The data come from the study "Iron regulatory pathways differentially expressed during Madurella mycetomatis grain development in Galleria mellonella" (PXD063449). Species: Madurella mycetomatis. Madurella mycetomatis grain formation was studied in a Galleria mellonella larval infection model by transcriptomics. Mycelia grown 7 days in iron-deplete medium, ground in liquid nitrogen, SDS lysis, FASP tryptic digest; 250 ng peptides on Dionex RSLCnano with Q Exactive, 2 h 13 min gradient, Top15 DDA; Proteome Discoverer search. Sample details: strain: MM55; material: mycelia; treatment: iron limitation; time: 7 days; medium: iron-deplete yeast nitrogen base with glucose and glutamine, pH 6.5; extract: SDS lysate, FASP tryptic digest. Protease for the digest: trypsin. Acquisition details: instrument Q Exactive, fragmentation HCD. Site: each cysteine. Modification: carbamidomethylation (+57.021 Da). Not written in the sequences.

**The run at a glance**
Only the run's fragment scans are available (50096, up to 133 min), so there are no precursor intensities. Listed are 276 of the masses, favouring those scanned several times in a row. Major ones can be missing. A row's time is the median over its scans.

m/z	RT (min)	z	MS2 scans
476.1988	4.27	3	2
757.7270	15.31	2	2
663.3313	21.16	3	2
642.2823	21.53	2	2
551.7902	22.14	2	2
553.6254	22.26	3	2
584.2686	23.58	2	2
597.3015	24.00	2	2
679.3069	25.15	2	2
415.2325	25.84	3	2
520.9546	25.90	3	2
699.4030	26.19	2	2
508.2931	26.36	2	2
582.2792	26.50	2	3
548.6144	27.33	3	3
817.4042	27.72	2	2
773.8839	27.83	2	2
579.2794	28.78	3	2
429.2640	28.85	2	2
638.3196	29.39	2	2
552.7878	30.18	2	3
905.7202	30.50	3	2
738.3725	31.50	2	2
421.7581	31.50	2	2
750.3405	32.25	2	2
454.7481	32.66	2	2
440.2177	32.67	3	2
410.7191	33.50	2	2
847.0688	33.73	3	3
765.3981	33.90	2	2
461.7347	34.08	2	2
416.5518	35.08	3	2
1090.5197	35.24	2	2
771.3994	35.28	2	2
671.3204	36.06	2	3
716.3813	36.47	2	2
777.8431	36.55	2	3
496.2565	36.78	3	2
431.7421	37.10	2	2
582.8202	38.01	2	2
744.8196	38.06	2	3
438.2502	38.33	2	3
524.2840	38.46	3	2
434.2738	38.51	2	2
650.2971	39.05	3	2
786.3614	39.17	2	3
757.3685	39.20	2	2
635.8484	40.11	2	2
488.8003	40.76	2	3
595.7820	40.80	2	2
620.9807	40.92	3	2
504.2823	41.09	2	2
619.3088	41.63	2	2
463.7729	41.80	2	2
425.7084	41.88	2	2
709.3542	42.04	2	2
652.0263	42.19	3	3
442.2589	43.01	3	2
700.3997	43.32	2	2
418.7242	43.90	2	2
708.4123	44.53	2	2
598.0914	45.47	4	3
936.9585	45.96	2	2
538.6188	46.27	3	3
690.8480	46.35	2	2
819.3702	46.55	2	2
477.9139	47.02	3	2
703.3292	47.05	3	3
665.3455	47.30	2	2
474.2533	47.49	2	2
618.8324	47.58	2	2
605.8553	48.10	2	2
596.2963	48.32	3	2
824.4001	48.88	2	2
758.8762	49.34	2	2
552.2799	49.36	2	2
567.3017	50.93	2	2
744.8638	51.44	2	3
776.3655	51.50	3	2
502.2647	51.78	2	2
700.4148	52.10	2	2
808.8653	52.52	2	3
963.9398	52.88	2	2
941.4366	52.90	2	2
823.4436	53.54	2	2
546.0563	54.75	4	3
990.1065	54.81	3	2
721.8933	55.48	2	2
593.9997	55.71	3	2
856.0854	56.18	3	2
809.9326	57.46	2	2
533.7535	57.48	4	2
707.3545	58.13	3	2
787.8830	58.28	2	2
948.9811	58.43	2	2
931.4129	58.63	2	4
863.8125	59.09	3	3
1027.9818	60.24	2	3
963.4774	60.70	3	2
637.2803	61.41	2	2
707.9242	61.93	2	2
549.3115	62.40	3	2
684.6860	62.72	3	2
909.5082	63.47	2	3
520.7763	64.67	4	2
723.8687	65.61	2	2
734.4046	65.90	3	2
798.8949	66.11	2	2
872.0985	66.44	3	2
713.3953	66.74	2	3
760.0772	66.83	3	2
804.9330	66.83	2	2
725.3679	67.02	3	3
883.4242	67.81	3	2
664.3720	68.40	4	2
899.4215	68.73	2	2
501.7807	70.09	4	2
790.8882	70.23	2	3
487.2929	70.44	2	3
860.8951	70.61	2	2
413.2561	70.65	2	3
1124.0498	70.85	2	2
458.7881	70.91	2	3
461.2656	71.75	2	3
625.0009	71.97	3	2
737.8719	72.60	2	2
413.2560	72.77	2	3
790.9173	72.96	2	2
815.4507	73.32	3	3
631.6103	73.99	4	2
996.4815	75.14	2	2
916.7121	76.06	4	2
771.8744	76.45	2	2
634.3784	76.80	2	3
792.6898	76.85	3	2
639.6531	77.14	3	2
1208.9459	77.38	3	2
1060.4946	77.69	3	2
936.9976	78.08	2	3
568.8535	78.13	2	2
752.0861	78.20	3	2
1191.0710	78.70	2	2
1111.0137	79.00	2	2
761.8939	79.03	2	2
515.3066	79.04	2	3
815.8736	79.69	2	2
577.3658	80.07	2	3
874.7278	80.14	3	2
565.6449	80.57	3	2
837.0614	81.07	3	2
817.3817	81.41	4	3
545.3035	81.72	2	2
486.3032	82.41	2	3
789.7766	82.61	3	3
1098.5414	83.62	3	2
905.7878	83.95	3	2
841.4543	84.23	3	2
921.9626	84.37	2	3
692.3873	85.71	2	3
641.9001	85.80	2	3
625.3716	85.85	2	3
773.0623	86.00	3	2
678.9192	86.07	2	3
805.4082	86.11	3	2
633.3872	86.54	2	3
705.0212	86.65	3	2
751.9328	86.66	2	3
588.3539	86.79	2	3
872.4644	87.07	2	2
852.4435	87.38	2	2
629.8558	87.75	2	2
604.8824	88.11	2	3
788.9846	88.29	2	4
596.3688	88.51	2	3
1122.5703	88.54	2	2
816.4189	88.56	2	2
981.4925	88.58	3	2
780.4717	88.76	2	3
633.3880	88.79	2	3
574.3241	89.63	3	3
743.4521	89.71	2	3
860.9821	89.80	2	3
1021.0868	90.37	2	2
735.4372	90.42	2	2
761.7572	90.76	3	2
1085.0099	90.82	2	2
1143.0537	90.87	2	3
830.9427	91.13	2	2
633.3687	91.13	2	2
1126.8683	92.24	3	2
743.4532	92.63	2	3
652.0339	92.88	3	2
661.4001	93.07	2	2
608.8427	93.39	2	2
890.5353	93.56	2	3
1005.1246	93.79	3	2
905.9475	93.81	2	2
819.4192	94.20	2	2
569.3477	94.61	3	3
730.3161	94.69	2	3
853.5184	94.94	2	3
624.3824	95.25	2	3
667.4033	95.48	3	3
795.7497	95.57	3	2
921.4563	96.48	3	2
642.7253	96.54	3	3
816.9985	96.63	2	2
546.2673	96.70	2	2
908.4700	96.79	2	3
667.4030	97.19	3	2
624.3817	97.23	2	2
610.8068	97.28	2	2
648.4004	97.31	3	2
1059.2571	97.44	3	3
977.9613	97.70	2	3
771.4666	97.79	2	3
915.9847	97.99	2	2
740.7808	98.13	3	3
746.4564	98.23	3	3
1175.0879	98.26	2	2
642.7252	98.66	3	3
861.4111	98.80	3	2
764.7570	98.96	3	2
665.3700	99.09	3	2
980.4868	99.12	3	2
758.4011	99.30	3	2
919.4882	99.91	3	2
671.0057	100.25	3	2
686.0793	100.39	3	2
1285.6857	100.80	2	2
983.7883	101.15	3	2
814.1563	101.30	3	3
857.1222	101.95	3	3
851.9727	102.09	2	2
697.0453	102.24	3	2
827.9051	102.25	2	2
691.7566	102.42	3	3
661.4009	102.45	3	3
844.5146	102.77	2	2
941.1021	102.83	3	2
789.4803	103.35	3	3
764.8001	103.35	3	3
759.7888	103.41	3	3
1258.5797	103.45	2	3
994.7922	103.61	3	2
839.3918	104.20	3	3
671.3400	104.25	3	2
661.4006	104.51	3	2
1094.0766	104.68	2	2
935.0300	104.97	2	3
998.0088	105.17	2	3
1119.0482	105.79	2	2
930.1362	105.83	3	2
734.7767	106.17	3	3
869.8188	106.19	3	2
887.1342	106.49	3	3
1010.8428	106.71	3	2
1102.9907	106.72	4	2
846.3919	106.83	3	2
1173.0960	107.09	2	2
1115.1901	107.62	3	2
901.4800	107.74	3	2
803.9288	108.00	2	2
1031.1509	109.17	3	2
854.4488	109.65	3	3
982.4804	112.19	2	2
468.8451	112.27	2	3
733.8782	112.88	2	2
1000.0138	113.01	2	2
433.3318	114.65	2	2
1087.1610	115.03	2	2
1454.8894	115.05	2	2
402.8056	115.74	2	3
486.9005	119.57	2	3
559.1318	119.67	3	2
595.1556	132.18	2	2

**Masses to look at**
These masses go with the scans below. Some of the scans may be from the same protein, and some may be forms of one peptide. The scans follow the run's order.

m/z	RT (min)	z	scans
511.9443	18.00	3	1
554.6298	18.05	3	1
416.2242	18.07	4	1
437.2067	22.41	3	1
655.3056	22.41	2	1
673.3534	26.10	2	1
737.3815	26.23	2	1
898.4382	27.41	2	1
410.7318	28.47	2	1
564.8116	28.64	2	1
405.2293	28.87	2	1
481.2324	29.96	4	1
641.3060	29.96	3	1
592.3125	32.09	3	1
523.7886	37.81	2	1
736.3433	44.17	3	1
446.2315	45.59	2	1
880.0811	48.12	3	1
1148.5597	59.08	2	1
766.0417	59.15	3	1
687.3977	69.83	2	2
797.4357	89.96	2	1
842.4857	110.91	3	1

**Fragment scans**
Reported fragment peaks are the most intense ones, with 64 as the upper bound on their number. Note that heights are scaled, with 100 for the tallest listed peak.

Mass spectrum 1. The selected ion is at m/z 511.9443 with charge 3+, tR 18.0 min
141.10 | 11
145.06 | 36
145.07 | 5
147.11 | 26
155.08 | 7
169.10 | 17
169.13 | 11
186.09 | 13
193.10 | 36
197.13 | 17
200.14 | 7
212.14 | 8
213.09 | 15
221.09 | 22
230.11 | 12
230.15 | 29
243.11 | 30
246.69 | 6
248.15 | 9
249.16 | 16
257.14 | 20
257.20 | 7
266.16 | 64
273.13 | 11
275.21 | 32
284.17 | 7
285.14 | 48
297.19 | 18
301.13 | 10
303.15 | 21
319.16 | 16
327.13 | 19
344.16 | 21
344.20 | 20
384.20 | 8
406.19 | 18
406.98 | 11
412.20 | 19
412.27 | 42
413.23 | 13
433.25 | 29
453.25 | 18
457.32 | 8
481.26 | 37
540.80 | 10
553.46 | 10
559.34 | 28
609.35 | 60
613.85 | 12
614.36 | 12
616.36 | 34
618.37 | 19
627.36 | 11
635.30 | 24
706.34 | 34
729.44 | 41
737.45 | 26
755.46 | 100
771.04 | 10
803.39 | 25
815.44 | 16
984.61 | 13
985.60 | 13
Top hit: SGYGGQTKPVFHKK (99%)
From: 60S ribosomal protein L44 (MMYC01_203489, A0A175W6M2)
Peak assignments:
* 145.06 = b2+
* 147.11 = y1+
* 243.11 = internal GGQ
* 257.20 = y2-H2O+
* 275.21 = y2+
* 344.16 = internal GGQT
* 344.20 = internal PVF
* 384.20 = internal VFH
* 412.27 = y3+
* 413.23 = internal FHK
* 481.26 = internal PVFH
* 559.34 = y4+
* 609.35 = internal PVFHK
* 613.85 = y11++
* 614.36 = y11++ M+1
* 755.46 = y6+

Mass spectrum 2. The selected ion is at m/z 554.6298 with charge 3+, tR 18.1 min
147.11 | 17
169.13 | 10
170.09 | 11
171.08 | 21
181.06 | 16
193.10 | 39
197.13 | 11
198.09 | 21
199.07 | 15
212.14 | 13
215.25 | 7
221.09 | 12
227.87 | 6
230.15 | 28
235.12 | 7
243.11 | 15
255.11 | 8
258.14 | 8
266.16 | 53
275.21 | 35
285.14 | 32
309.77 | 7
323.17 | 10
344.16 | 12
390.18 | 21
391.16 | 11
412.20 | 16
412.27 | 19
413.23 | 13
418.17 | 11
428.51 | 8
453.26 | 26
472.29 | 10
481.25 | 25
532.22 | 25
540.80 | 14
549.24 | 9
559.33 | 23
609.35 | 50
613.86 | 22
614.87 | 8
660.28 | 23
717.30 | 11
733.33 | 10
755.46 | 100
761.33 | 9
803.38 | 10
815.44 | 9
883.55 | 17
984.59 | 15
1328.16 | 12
Against scan 1, this peptide measures about 128.06 Da heavier. Shared peaks include that scan's y1+, y2+, y3+, y4+, y6+ and y11++.
Top hit: QSGYGGQTKPVFHKK (99%)
From: 60S ribosomal protein L44 (MMYC01_203489, A0A175W6M2)
Peak assignments:
* 147.11 = y1+
* 198.09 = b2-H2O+
* 199.07 = b2-NH3+
* 243.11 = internal GGQ
* 255.11 = b3-H2O+
* 275.21 = y2+
* 344.16 = internal GGQT
* 412.27 = y3+
* 413.23 = internal FHK
* 418.17 = b4-H2O+
* 472.29 = internal KPVF
* 481.25 = internal PVFH
* 532.22 = b6-H2O+
* 559.33 = y4+
* 609.35 = internal PVFHK
* 613.86 = y11++
* 660.28 = b7-H2O+
* 755.46 = y6+
* 883.55 = y7+
* 984.59 = y8+

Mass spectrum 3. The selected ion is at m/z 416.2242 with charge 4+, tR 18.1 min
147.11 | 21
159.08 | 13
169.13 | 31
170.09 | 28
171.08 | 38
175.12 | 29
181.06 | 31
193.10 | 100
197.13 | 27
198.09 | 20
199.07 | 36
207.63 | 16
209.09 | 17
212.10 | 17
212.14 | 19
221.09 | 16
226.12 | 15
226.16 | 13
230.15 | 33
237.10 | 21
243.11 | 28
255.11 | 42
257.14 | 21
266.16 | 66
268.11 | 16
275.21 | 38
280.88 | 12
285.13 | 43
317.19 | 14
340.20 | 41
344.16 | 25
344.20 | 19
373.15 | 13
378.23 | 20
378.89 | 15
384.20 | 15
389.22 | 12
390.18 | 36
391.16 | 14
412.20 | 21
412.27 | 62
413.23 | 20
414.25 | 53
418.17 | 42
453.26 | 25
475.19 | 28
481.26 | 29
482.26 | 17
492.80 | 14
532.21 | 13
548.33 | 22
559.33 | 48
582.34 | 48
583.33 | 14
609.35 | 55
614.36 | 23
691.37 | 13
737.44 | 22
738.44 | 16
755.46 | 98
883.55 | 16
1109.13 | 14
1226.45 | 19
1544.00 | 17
Same neutral mass as scan 2, in a different charge state and at about the same time. The peaks in common include scan 2's y1+, y2+, y3+, y4+, y6+ and y7+.
Top hit: QSGYGGQTKPVFHKK (99%)
From: 60S ribosomal protein L44 (MMYC01_203489, A0A175W6M2)
Peak assignments:
* 147.11 = y1+
* 198.09 = b2-H2O+
* 199.07 = b2-NH3+
* 243.11 = internal GGQ
* 255.11 = b3-H2O+
* 275.21 = y2+
* 344.16 = internal GGQT
* 344.20 = internal PVF
* 378.23 = y6++
* 384.20 = internal VFH
* 412.27 = y3+
* 413.23 = internal FHK
* 418.17 = b4-H2O+
* 475.19 = b5-H2O+
* 481.26 = internal PVFH
* 492.80 = y8++
* 532.21 = b6-H2O+
* 559.33 = y4+
* 609.35 = internal PVFHK
* 738.44 = y6-NH3+
* 755.46 = y6+
* 883.55 = y7+

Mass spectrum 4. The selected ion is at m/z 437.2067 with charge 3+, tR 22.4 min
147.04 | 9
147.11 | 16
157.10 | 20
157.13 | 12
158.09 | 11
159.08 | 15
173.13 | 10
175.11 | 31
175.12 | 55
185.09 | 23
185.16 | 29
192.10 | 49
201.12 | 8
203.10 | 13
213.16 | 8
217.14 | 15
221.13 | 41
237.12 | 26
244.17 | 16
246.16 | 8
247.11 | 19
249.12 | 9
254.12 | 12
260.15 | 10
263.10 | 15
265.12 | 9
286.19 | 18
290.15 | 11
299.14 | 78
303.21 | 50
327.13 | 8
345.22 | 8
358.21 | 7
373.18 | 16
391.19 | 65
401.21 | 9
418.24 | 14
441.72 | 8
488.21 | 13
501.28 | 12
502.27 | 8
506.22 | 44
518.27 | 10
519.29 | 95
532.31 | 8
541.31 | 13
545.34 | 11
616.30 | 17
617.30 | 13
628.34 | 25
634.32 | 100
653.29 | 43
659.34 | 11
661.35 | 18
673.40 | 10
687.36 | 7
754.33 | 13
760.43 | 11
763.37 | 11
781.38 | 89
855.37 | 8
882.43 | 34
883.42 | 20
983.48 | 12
Top hit: YYTTFDTDRK (99%)
From: Nuclear transport factor 2 (MMYC01_207688, A0A175VX50)
Peak assignments:
* 147.11 = y1+
* 175.11 = internal TT-CO
* 185.09 = internal TT-H2O
* 203.10 = internal TT
* 221.13 = internal TF-CO
* 237.12 = internal YT-CO
* 247.11 = internal YT-H2O
* 249.12 = internal TF
* 260.15 = y4++
* 263.10 = internal FD
* 265.12 = internal YT
* 286.19 = y2-NH3+
* 299.14 = a2+
* 303.21 = y2+
* 327.13 = b2+
* 391.19 = y6++
* 401.21 = y3-NH3+
* 418.24 = y3+
* 441.72 = y7++
* 488.21 = internal DTDR
* 501.28 = y4-H2O+
* 502.27 = y4-NH3+
* 519.29 = y4+
* 616.30 = y5-H2O+
* 617.30 = y5-NH3+
* 634.32 = y5+
* 763.37 = y6-H2O+
* 781.38 = y6+
* 882.43 = y7+
* 983.48 = y8+

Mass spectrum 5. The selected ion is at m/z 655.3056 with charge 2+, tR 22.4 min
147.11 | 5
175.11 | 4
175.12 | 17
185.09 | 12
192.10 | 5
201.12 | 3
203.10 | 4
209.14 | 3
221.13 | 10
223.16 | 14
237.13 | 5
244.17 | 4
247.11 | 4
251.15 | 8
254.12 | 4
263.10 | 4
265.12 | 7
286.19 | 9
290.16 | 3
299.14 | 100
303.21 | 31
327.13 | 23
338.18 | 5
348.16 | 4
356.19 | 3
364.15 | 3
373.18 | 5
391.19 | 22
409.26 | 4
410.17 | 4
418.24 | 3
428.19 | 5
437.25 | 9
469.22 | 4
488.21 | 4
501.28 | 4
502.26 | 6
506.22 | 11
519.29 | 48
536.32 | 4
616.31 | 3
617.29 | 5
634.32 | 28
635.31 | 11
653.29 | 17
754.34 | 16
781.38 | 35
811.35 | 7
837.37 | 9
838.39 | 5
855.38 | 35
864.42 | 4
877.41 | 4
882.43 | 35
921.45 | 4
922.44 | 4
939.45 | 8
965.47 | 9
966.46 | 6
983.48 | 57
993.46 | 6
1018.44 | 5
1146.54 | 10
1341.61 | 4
The same neutral mass as scan 4, in a different charge state and at about the same time. Shared peaks include that scan's y2+, y3+, y4+, y5+, y6+, y6++, y7+ and y8+.
Top hit: YYTTFDTDRK (99%)
From: Nuclear transport factor 2 (MMYC01_207688, A0A175VX50)
Peak assignments:
* 147.11 = y1+
* 175.11 = internal TT-CO
* 185.09 = internal TT-H2O
* 203.10 = internal TT
* 247.11 = internal YT-H2O
* 263.10 = internal FD
* 265.12 = internal YT
* 286.19 = y2-NH3+
* 299.14 = a2+
* 303.21 = y2+
* 327.13 = b2+
* 364.15 = internal TFD
* 373.18 = internal TDR
* 391.19 = y6++
* 410.17 = b3-H2O+
* 418.24 = y3+
* 428.19 = b3+
* 488.21 = internal DTDR
* 501.28 = y4-H2O+
* 502.26 = y4-NH3+
* 519.29 = y4+
* 616.31 = y5-H2O+
* 617.29 = y5-NH3+
* 634.32 = y5+
* 781.38 = y6+
* 864.42 = y7-H2O+
* 882.43 = y7+
* 965.47 = y8-H2O+
* 966.46 = y8-NH3+
* 983.48 = y8+
* 1146.54 = y9+

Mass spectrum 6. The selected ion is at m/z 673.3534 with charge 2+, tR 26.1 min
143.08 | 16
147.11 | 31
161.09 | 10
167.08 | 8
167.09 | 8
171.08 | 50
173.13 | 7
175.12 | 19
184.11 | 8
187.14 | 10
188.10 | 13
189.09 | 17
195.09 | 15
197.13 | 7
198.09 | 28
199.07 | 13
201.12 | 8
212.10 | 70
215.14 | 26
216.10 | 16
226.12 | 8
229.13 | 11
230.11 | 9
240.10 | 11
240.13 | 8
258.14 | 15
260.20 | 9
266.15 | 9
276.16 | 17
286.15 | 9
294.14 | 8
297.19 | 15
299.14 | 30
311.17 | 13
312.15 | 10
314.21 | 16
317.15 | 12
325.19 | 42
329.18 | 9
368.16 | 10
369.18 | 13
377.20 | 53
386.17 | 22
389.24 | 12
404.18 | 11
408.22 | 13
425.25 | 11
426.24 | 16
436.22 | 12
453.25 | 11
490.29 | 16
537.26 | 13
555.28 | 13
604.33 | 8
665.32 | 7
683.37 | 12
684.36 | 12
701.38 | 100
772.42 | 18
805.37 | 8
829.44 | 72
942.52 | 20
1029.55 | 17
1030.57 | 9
Top hit: STQSLGAPNITEK (99%)
From: Nuclear transport factor 2 (MMYC01_207688, A0A175VX50)
Peak assignments:
* 147.11 = y1+
* 161.09 = a2+
* 171.08 = b2-H2O+
* 173.13 = internal SL-CO
* 184.11 = internal PN-CO
* 187.14 = internal IT-CO
* 188.10 = internal QS-CO
* 189.09 = b2+
* 197.13 = internal IT-H2O
* 198.09 = internal QS-H2O
* 201.12 = internal SL
* 212.10 = internal PN
* 215.14 = internal IT
* 216.10 = internal QS
* 226.12 = internal GAP
* 230.11 = internal TQ
* 258.14 = y2-H2O+
* 276.16 = y2+
* 299.14 = b3-H2O+
* 311.17 = internal QSL-H2O
* 317.15 = b3+
* 325.19 = internal PNI
* 329.18 = internal QSL
* 377.20 = y3+
* 386.17 = b4-H2O+
* 404.18 = b4+
* 426.24 = internal PNIT
* 490.29 = y4+
* 555.28 = internal PNITE
* 604.33 = y5+
* 683.37 = y6-H2O+
* 684.36 = y6-NH3+
* 701.38 = y6+
* 772.42 = y7+
* 829.44 = y8+
* 942.52 = y9+
* 1029.55 = y10+

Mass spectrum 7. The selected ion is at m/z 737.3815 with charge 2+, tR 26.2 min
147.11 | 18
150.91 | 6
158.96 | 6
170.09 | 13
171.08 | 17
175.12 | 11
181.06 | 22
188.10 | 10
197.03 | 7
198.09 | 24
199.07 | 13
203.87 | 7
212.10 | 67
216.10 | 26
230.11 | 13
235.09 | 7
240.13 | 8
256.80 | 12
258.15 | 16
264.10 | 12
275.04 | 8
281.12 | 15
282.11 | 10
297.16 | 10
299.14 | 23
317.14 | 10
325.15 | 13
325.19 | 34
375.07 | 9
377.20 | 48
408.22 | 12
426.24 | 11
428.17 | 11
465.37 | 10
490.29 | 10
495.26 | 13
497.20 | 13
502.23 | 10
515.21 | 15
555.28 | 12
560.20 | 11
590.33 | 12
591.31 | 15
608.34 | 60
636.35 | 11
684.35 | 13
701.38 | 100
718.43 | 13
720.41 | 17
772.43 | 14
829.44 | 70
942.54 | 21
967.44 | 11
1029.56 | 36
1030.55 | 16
Compared with scan 6, the neutral mass is about 128.06 Da heavier. Recurring here: scan 6's y1+, y3+, y4+, y6+, y7+, y8+, y9+ and y10+. Moved by the same mass: scan 6's b2+ to 317.14 (b3+ here).
Top hit: QSTQSLGAPNITEK (99%)
From: Nuclear transport factor 2 (MMYC01_207688, A0A175VX50)
Peak assignments:
* 147.11 = y1+
* 188.10 = a2+
* 198.09 = b2-H2O+
* 199.07 = b2-NH3+
* 212.10 = internal PN
* 216.10 = b2+
* 230.11 = internal TQ
* 258.15 = y2-H2O+
* 299.14 = b3-H2O+
* 317.14 = b3+
* 325.19 = internal PNI
* 377.20 = y3+
* 428.17 = b4-NH3+
* 490.29 = y4+
* 515.21 = b5-NH3+
* 555.28 = internal PNITE
* 684.35 = y6-NH3+
* 701.38 = y6+
* 772.43 = y7+
* 829.44 = y8+
* 942.54 = y9+
* 967.44 = b10-NH3+
* 1029.56 = y10+

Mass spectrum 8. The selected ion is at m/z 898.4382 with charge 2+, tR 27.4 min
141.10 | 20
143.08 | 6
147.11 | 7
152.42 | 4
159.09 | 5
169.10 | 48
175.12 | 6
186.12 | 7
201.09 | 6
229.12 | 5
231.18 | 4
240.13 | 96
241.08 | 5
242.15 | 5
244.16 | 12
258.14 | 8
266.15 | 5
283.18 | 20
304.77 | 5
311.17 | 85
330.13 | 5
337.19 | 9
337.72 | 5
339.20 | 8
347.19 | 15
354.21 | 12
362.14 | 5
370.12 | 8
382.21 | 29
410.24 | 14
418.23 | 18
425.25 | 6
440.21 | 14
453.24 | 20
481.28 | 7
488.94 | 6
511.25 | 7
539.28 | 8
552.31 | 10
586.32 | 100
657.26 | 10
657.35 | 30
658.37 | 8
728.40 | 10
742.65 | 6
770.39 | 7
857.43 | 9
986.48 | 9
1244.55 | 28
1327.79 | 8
Top hit: AAPAAAVEEEEAAPAAAEK (99%)
From: 54S ribosomal protein L12, mitochondrial (MMYC01_201175, A0A175WG70)
Peak assignments:
* 141.10 = internal AP-CO
* 143.08 = b2+
* 147.11 = y1+
* 169.10 = internal AP
* 201.09 = internal EA
* 229.12 = internal VE
* 240.13 = b3+
* 242.15 = internal AAV
* 258.14 = y2-H2O+
* 283.18 = a4+
* 311.17 = b4+
* 330.13 = internal EEA
* 347.19 = y3+
* 354.21 = a5+
* 382.21 = b5+
* 410.24 = internal PAAAV
* 418.23 = y4+
* 425.25 = a6+
* 440.21 = internal PAAAE
* 453.24 = b6+
* 539.28 = internal PAAAVE
* 552.31 = b7+
* 586.32 = y6+
* 657.35 = y7+
* 728.40 = y8+
* 857.43 = y9+
* 986.48 = y10+
* 1244.55 = y12+

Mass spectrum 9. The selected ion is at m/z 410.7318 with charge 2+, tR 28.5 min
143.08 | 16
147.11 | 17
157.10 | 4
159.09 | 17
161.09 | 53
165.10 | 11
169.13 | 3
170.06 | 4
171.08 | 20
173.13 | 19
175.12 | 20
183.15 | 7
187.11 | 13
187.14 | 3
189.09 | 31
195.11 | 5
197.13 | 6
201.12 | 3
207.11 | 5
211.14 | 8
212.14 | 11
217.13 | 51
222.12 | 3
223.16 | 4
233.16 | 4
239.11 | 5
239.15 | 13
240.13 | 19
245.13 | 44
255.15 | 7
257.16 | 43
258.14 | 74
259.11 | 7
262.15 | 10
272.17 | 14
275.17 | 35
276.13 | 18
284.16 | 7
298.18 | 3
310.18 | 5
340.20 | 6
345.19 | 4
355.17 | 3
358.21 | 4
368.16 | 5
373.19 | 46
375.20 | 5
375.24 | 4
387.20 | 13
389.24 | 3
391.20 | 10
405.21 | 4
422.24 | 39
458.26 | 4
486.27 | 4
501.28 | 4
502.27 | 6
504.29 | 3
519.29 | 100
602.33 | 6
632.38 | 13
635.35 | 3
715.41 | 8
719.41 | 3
Top hit: TSLPFQK (99%)
From: Nuclear transport factor 2 (MMYC01_207688, A0A175VX50)
Peak assignments:
* 147.11 = y1+
* 161.09 = a2+
* 171.08 = b2-H2O+
* 173.13 = internal SL-CO
* 183.15 = internal LP-CO
* 189.09 = b2+
* 201.12 = internal SL
* 211.14 = internal LP
* 217.13 = internal PF-CO
* 245.13 = internal PF
* 257.16 = y2-H2O+
* 258.14 = y2-NH3+
* 275.17 = y2+
* 276.13 = internal FQ
* 284.16 = b3-H2O+
* 298.18 = internal SLP
* 358.21 = internal LPF
* 373.19 = internal PFQ
* 405.21 = y3-NH3+
* 422.24 = y3+
* 501.28 = y4-H2O+
* 502.27 = y4-NH3+
* 519.29 = y4+
* 632.38 = y5+
* 719.41 = y6+

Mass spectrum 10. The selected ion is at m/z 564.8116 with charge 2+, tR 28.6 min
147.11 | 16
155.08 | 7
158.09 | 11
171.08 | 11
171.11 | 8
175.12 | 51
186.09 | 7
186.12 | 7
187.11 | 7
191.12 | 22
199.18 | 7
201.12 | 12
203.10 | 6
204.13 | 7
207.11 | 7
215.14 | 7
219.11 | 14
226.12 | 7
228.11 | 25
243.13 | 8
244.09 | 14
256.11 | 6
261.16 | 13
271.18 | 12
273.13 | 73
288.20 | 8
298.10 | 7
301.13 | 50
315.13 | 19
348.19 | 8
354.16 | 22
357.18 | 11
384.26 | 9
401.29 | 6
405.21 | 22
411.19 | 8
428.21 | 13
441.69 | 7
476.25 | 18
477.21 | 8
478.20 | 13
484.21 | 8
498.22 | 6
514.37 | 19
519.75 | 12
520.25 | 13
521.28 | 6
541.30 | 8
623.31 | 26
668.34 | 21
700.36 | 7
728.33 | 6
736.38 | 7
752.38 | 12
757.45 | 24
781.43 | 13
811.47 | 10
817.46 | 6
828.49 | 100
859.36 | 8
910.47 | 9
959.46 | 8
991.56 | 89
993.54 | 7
Top hit: not identified

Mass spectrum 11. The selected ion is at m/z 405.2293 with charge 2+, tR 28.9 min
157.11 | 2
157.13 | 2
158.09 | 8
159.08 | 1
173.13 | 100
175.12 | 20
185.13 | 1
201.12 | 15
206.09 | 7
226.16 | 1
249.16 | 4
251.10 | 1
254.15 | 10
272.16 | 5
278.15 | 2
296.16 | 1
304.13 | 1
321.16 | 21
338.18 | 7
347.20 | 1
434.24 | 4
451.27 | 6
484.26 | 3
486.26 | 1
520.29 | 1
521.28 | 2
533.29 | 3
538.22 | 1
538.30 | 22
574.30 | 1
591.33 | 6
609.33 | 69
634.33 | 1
Top hit: SLASLYR (98%)
From: Nuclear transport factor 2 (MMYC01_207688, A0A175VX50)
Peak assignments:
* 157.11 = y1-H2O+
* 157.13 = internal LA-CO
* 158.09 = y1-NH3+
* 159.08 = internal AS
* 173.13 = a2+
* 175.12 = y1+
* 185.13 = internal LA
* 201.12 = b2+
* 254.15 = b3-H2O+
* 272.16 = b3+
* 321.16 = y2-NH3+
* 338.18 = y2+
* 434.24 = y3-NH3+
* 451.27 = y3+
* 520.29 = y4-H2O+
* 538.30 = y4+
* 591.33 = y5-H2O+
* 609.33 = y5+

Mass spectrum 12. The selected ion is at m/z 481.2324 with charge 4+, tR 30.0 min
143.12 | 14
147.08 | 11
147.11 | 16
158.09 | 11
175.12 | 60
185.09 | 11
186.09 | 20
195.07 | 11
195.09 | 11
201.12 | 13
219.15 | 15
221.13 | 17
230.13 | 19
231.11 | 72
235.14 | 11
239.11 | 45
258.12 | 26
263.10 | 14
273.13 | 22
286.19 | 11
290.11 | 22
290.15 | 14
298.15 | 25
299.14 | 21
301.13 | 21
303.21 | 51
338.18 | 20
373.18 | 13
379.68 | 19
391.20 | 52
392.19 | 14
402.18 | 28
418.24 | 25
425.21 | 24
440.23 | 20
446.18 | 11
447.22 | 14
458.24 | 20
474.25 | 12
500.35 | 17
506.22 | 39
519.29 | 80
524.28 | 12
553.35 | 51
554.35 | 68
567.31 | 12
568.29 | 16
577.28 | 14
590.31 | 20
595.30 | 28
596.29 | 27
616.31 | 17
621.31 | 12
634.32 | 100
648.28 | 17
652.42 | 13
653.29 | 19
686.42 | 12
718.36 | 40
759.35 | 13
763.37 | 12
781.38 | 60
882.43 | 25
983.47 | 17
Against scan 4, the neutral mass is about 612.30 Da heavier. Shared peaks include scan 4's y2+, y3+, y4+, y5+, y6+, y6++, y7+ and y8+.
Top hit: QFVTHYYTTFDTDRK (99%)
From: Nuclear transport factor 2 (MMYC01_207688, A0A175VX50)
Peak assignments:
* 147.11 = y1+
* 258.12 = b2-H2O+
* 286.19 = y2-NH3+
* 298.15 = b5-H2O++
* 303.21 = y2+
* 338.18 = internal VTH
* 373.18 = internal TDR
* 379.68 = b6-H2O++
* 391.20 = y6++
* 402.18 = internal THY
* 418.24 = y3+
* 458.24 = b4-H2O+
* 519.29 = y4+
* 595.30 = b5-H2O+
* 596.29 = b5-NH3+
* 616.31 = y5-H2O+
* 634.32 = y5+
* 759.35 = b6-NH3+
* 763.37 = y6-H2O+
* 781.38 = y6+
* 882.43 = y7+
* 983.47 = y8+

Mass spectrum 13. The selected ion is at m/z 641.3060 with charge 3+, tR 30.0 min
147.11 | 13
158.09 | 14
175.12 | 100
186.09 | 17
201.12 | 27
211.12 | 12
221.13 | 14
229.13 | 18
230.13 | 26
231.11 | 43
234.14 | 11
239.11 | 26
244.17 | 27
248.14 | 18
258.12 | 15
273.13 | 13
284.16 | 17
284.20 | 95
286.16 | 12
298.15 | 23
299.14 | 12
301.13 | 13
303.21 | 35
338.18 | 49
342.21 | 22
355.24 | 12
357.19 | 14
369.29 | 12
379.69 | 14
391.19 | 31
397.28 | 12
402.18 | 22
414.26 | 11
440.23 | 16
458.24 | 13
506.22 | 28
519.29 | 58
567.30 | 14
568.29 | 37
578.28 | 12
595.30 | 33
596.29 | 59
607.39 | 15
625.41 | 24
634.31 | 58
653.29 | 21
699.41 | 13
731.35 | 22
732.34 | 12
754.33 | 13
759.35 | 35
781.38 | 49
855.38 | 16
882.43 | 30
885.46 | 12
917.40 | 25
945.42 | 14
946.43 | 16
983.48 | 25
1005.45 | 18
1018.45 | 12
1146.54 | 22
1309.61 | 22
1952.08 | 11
Same neutral mass as scan 12, in a different charge state and at about the same time. Shared peaks include that scan's y1+, y2+, y4+, y5+, y6+, y6++, y7+ and y8+.
Top hit: QFVTHYYTTFDTDRK (99%)
From: Nuclear transport factor 2 (MMYC01_207688, A0A175VX50)
Peak assignments:
* 147.11 = y1+
* 248.14 = a2+
* 258.12 = b2-H2O+
* 298.15 = b5-H2O++
* 303.21 = y2+
* 338.18 = internal VTH
* 357.19 = b3-H2O+
* 379.69 = b6-H2O++
* 391.19 = y6++
* 402.18 = internal THY
* 458.24 = b4-H2O+
* 519.29 = y4+
* 595.30 = b5-H2O+
* 596.29 = b5-NH3+
* 634.31 = y5+
* 759.35 = b6-NH3+
* 781.38 = y6+
* 882.43 = y7+
* 983.48 = y8+
* 1146.54 = y9+
* 1309.61 = y10+

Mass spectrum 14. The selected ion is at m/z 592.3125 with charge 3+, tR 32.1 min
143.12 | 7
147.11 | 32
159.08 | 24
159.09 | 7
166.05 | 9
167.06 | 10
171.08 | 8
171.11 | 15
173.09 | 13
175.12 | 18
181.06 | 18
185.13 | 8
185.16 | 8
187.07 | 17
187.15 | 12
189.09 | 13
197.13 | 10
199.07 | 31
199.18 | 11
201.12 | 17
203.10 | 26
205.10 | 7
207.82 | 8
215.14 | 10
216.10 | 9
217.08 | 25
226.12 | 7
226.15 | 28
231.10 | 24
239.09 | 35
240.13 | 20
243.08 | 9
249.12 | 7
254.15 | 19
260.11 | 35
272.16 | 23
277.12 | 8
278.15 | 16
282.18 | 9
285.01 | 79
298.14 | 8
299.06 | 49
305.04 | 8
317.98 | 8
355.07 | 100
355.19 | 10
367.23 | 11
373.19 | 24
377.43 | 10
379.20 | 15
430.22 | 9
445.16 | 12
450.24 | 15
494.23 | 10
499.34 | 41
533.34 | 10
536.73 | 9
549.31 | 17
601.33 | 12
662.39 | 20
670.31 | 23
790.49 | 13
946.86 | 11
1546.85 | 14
Top hit: ESVPKEDAEKIVATMK (99%)
From: 54S ribosomal protein L12, mitochondrial (MMYC01_201175, A0A175WG70)
Peak assignments:
* 147.11 = y1+
* 189.09 = a2+
* 199.07 = b2-H2O+
* 217.08 = b2+
* 278.15 = y2+
* 298.14 = b3-H2O+
* 379.20 = y3+
* 450.24 = y4+
* 549.31 = y5+
* 662.39 = y6+
* 790.49 = y7+

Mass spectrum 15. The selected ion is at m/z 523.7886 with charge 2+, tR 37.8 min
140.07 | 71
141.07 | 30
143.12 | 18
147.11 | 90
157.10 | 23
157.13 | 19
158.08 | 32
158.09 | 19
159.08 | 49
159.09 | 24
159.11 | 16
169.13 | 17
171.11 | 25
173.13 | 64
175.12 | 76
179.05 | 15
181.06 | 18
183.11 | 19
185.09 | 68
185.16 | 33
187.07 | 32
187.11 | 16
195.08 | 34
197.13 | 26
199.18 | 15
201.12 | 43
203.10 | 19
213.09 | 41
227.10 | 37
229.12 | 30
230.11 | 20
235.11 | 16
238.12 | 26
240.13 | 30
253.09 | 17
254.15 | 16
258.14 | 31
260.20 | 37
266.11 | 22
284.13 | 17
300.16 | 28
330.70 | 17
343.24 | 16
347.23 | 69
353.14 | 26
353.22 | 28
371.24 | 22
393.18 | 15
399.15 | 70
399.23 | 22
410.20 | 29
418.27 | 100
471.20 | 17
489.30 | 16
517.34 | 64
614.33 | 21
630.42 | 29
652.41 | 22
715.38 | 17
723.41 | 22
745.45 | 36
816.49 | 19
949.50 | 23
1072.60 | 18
Top hit: ETADLVASLK (99%)
From: 54S ribosomal protein L12, mitochondrial (MMYC01_201175, A0A175WG70)
Peak assignments:
* 147.11 = y1+
* 203.10 = a2+
* 213.09 = b2-H2O+
* 240.13 = internal VAS-H2O
* 258.14 = internal VAS
* 260.20 = y2+
* 284.13 = b3-H2O+
* 300.16 = internal ADL
* 347.23 = y3+
* 399.15 = b4-H2O+
* 399.23 = internal ADLV
* 418.27 = y4+
* 517.34 = y5+
* 630.42 = y6+
* 745.45 = y7+
* 816.49 = y8+

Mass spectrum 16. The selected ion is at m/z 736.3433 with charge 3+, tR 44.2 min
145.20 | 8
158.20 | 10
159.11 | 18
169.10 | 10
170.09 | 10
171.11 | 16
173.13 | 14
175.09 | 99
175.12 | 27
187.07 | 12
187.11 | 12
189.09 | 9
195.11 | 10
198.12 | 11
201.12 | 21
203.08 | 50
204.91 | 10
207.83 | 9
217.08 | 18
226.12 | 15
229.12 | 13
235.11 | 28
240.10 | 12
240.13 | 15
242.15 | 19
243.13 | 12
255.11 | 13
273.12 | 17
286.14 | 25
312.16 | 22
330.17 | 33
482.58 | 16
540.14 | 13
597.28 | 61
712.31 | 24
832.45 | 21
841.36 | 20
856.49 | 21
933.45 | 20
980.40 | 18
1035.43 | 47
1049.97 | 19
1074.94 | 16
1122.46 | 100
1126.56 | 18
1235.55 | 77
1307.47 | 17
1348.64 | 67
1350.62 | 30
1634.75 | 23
Top hit: AMAGSGVEGVIISGHEDCYVR (90%)
From: Striatin Pro11 (MMYC01_209676, A0A175VR39)
Peak assignments:
* 173.13 = internal IS-CO
* 175.09 = a2+
* 175.12 = y1+
* 187.07 = internal EG
* 201.12 = internal IS
* 203.08 = b2+
* 229.12 = internal VE
* 273.12 = internal AGSG
* 286.14 = internal GVE
* 597.28 = y4+
* 712.31 = y5+
* 841.36 = y6+
* 1035.43 = y8+
* 1122.46 = y9+
* 1235.55 = y10+
* 1348.64 = y11+

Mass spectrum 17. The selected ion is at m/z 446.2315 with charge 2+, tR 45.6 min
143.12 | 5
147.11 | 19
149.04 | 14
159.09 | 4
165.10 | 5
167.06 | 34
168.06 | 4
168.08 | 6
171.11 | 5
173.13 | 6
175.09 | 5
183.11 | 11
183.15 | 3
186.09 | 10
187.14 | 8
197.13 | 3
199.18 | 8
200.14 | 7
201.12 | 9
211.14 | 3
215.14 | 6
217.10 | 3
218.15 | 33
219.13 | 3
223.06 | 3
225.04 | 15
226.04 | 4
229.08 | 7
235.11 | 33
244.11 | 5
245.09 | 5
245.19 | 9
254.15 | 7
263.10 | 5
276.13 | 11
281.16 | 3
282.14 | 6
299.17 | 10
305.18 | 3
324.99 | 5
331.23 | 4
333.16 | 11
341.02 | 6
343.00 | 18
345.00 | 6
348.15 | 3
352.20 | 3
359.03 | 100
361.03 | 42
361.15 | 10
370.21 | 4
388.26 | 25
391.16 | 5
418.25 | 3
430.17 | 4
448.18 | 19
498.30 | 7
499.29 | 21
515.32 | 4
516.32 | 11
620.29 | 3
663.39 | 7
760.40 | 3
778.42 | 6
Top hit: (ac)-ADFQGIAK (99%)
From: Nuclear transport factor 2 (MMYC01_207688, A0A175VX50)
Peak assignments:
* 147.11 = y1+
* 200.14 = y2-H2O+
* 201.12 = y2-NH3+
* 218.15 = y2+
* 229.08 = b2+
* 299.17 = internal QGI
* 331.23 = y3+
* 333.16 = internal FQG
* 348.15 = a3+
* 370.21 = internal QGIA
* 388.26 = y4+
* 391.16 = internal DFQ
* 448.18 = internal DFQG
* 499.29 = y5-NH3+
* 516.32 = y5+
* 663.39 = y6+
* 760.40 = y7-H2O+
* 778.42 = y7+

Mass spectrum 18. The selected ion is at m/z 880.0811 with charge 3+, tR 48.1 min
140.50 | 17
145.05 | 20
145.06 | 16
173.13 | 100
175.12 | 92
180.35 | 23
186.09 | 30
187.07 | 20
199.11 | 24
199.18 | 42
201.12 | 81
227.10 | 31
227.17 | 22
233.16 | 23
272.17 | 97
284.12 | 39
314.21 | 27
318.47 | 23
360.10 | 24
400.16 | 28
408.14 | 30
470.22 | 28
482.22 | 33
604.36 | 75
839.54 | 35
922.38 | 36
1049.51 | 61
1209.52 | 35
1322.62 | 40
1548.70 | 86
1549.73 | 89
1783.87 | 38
Top hit: TVIFSGGGSPGEPEICTGGDDGMIKR with an M+1 precursor (90%)
From: Striatin Pro11 (MMYC01_209676, A0A175VR39)
Peak assignments:
* 145.06 = internal SG
* 173.13 = a2+
* 175.12 = y1+
* 187.07 = internal GE
* 199.11 = internal EP-CO
* 201.12 = b2+
* 227.10 = internal EP
* 284.12 = internal PGE
* 314.21 = b3+
* 604.36 = y5+
* 1049.51 = y10+
* 1209.52 = y11+
* 1322.62 = y12+
* 1548.70 = y14+

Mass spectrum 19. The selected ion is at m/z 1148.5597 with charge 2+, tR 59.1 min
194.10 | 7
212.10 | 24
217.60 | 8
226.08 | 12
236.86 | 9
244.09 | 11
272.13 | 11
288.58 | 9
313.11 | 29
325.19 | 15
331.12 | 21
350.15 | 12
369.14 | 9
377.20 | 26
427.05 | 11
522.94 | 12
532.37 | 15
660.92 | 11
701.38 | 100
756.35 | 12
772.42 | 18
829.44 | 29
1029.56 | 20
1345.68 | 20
Compared with scan 7, this peptide measures about 822.36 Da heavier. The peaks in common include scan 7's y3+, y6+, y7+, y8+ and y10+.
Top hit: ENSMLTFQSTQSLGAPNITEK (90%)
From: Nuclear transport factor 2 (MMYC01_207688, A0A175VX50)
Peak assignments:
* 212.10 = internal PN
* 226.08 = b2-H2O+
* 244.09 = b2+
* 313.11 = b3-H2O+
* 325.19 = internal PNI
* 331.12 = b3+
* 377.20 = y3+
* 701.38 = y6+
* 772.42 = y7+
* 829.44 = y8+
* 1029.56 = y10+
* 1345.68 = y13+

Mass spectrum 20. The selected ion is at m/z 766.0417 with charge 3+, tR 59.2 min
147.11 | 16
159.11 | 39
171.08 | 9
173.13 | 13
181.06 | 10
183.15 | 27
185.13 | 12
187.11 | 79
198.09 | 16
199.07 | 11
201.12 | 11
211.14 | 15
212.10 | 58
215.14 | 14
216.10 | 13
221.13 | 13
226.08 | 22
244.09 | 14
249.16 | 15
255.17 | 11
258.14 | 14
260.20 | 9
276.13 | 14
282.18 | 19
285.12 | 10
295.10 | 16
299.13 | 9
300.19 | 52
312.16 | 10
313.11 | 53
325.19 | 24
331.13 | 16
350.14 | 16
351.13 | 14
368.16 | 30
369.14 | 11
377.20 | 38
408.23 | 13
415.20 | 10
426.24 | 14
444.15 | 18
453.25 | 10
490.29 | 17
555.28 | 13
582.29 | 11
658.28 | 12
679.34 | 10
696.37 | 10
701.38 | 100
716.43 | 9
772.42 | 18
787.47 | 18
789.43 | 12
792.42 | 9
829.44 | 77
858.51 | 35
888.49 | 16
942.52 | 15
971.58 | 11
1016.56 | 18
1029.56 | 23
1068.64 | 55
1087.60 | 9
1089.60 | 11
Same neutral mass as scan 19, at another charge and at about the same time. The peaks in common include scan 19's b2+, b3+, y3+, y6+, y7+, y8+ and y10+.
Top hit: ENSMLTFQSTQSLGAPNITEK (99%)
From: Nuclear transport factor 2 (MMYC01_207688, A0A175VX50)
Peak assignments:
* 147.11 = y1+
* 216.10 = a2+
* 226.08 = b2-H2O+
* 244.09 = b2+
* 258.14 = y2-H2O+
* 313.11 = b3-H2O+
* 325.19 = internal PNI
* 331.13 = b3+
* 377.20 = y3+
* 426.24 = internal PNIT
* 444.15 = b4-H2O+
* 490.29 = y4+
* 555.28 = internal PNITE
* 658.28 = b6-H2O+
* 701.38 = y6+
* 772.42 = y7+
* 829.44 = y8+
* 942.52 = y9+
* 1029.56 = y10+

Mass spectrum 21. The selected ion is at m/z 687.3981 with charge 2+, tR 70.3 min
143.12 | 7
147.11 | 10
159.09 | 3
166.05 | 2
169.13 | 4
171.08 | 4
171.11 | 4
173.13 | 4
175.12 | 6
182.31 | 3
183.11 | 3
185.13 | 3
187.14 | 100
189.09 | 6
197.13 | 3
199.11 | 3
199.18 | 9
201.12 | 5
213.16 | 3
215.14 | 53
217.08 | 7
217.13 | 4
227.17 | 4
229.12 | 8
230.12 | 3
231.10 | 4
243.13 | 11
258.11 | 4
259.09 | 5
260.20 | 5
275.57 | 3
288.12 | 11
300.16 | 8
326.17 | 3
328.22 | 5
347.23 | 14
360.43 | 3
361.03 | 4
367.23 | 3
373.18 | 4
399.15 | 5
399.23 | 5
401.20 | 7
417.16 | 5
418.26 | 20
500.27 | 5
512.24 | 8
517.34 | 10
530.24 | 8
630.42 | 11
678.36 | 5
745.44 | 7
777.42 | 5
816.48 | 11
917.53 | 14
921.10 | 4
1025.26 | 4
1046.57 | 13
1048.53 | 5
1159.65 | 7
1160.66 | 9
Relative to scan 15, this peptide measures about 327.22 Da heavier. The peaks in common include scan 15's y1+, y2+, y3+, y4+, y5+, y6+, y7+ and y8+.
Top hit: TLLETADLVASLK (99%)
From: 54S ribosomal protein L12, mitochondrial (MMYC01_201175, A0A175WG70)
Peak assignments:
* 143.12 = internal VA-CO
* 147.11 = y1+
* 171.11 = internal VA
* 173.13 = internal SL-CO
* 183.11 = internal SL-H2O
* 187.14 = a2+
* 197.13 = b2-H2O+
* 199.18 = internal LL-CO
* 201.12 = internal SL
* 213.16 = internal LV
* 215.14 = b2+
* 227.17 = internal LL
* 229.12 = internal DL
* 231.10 = internal ET
* 243.13 = internal LE
* 260.20 = y2+
* 288.12 = internal TAD
* 300.16 = internal ADL
* 328.22 = b3+
* 347.23 = y3+
* 399.23 = internal ADLV
* 401.20 = internal TADL
* 417.16 = internal ETAD
* 418.26 = y4+
* 517.34 = y5+
* 630.42 = y6+
* 745.44 = y7+
* 816.48 = y8+
* 917.53 = y9+
* 1046.57 = y10+
* 1159.65 = y11+
* 1160.66 = y11+ M+1

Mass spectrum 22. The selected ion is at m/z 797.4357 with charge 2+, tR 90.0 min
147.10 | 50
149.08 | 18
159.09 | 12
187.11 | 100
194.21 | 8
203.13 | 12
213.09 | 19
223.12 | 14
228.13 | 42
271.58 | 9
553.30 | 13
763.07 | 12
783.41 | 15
Top hit: LNIPDLPVGGFAAAAPA (60%); something else (40%)
From: 54S ribosomal protein L12, mitochondrial (MMYC01_201175, A0A175WG70), if the peptide is right
Peak assignments:
* 187.11 = y2+
* 213.09 = internal PD
* 228.13 = b2+
* 553.30 = b5+

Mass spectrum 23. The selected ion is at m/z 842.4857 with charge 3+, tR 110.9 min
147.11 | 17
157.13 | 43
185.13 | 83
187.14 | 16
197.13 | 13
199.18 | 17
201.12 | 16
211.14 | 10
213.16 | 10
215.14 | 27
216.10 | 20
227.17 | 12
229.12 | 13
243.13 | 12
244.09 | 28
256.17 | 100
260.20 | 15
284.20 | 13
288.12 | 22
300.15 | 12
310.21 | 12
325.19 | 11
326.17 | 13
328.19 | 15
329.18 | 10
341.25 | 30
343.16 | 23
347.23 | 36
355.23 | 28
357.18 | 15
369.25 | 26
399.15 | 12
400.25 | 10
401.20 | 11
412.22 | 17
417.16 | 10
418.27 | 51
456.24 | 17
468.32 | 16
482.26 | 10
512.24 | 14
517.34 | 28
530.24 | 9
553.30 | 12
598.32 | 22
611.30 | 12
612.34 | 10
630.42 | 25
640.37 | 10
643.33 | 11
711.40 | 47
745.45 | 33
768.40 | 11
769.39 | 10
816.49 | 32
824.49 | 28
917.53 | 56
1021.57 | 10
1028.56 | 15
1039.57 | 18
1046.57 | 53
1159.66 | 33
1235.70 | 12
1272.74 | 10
Relative to scan 21, this peptide measures about 1151.65 Da heavier. Shared peaks include scan 21's y4+, y5+, y6+, y7+, y8+, y9+, y10+ and y11+.
Top hit: IAAIVDQISQLTLLETADLVASLK (99%)
From: 54S ribosomal protein L12, mitochondrial (MMYC01_201175, A0A175WG70)
Peak assignments:
* 147.11 = y1+
* 157.13 = a2+
* 185.13 = b2+
* 187.14 = internal LT-CO
* 197.13 = internal LT-H2O
* 199.18 = internal LL-CO
* 201.12 = y4-NH3++
* 213.16 = internal IV
* 215.14 = internal LT
* 216.10 = internal SQ
* 227.17 = internal LL
* 229.12 = internal DL
* 243.13 = internal LE
* 244.09 = internal DQ
* 256.17 = b3+
* 260.20 = y2+
* 284.20 = internal AIV
* 288.12 = internal TAD
* 300.15 = internal ADL
* 328.19 = internal IVD
* 329.18 = internal QIS
* 341.25 = a4+
* 343.16 = internal VDQ
* 347.23 = y3+
* 355.23 = internal AAIV
* 357.18 = internal DQI
* 369.25 = b4+
* 400.25 = y4-H2O+
* 401.20 = internal TADL
* 417.16 = internal ETAD
* 418.27 = y4+
* 456.24 = internal IVDQ
* 468.32 = b5+
* 517.34 = y5+
* 630.42 = y6+
* 711.40 = b7+
* 745.45 = y7+
* 816.49 = y8+
* 824.49 = b8+
* 917.53 = y9+
* 1021.57 = b10-H2O+
* 1028.56 = y10-H2O+
* 1039.57 = b10+
* 1046.57 = y10+
* 1159.66 = y11+
* 1235.70 = b12-H2O+
* 1272.74 = y12+

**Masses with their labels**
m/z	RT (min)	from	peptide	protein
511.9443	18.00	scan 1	SGYGGQTKPVFHKK	60S ribosomal protein L44 (A0A175W6M2)
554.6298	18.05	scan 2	QSGYGGQTKPVFHKK	60S ribosomal protein L44 (A0A175W6M2)
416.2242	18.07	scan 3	QSGYGGQTKPVFHKK	60S ribosomal protein L44 (A0A175W6M2)
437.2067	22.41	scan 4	YYTTFDTDRK	Nuclear transport factor 2 (A0A175VX50)
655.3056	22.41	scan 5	YYTTFDTDRK	Nuclear transport factor 2 (A0A175VX50)
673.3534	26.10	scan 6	STQSLGAPNITEK	Nuclear transport factor 2 (A0A175VX50)
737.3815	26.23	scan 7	QSTQSLGAPNITEK	Nuclear transport factor 2 (A0A175VX50)
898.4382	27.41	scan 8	AAPAAAVEEEEAAPAAAEK	54S ribosomal protein L12, mitochondrial (A0A175WG70)
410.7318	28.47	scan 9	TSLPFQK	Nuclear transport factor 2 (A0A175VX50)
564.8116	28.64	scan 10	unknown	-
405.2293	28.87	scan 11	SLASLYR	Nuclear transport factor 2 (A0A175VX50)
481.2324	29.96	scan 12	QFVTHYYTTFDTDRK	Nuclear transport factor 2 (A0A175VX50)
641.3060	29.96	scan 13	QFVTHYYTTFDTDRK	Nuclear transport factor 2 (A0A175VX50)
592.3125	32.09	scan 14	ESVPKEDAEKIVATMK	54S ribosomal protein L12, mitochondrial (A0A175WG70)
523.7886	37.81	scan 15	ETADLVASLK	54S ribosomal protein L12, mitochondrial (A0A175WG70)
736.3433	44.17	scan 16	AMAGSGVEGVIISGHEDCYVR	Striatin Pro11 (A0A175VR39)
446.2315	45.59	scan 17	(ac)-ADFQGIAK	Nuclear transport factor 2 (A0A175VX50)
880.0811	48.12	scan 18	TVIFSGGGSPGEPEICTGGDDGMIKR with an M+1 precursor	Striatin Pro11 (A0A175VR39)
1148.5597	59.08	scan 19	ENSMLTFQSTQSLGAPNITEK	Nuclear transport factor 2 (A0A175VX50)
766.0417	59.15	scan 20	ENSMLTFQSTQSLGAPNITEK	Nuclear transport factor 2 (A0A175VX50)
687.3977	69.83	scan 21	TLLETADLVASLK	54S ribosomal protein L12, mitochondrial (A0A175WG70)
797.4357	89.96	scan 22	LNIPDLPVGGFAAAAPA (uncertain)	54S ribosomal protein L12, mitochondrial (A0A175WG70), if the peptide is right
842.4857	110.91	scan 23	IAAIVDQISQLTLLETADLVASLK	54S ribosomal protein L12, mitochondrial (A0A175WG70)

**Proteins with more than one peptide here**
- Scans 1, 2 and 3: 2 peptides of 60S ribosomal protein L44 (MMYC01_203489, A0A175W6M2). These scans cover residues 47-61 of its 94 residues.
- Scans 4, 5, 6, 7, 9, 11, 12, 13, 17, 19 and 20: 8 peptides of Nuclear transport factor 2 (MMYC01_207688, A0A175VX50). These scans cover residues 2-52 and 54-60 of its 123 residues.
- Scans 8, 14, 15, 21 and 23: 5 peptides of 54S ribosomal protein L12, mitochondrial (MMYC01_201175, A0A175WG70). These scans cover residues 49-72, 92-110 and 156-171 of its 180 residues. Scan 22 may belong here too.
- Scans 16 and 18: 2 peptides of Striatin Pro11 (MMYC01_209676, A0A175VR39). These scans cover residues 412-437 and 714-734 of its 826 residues.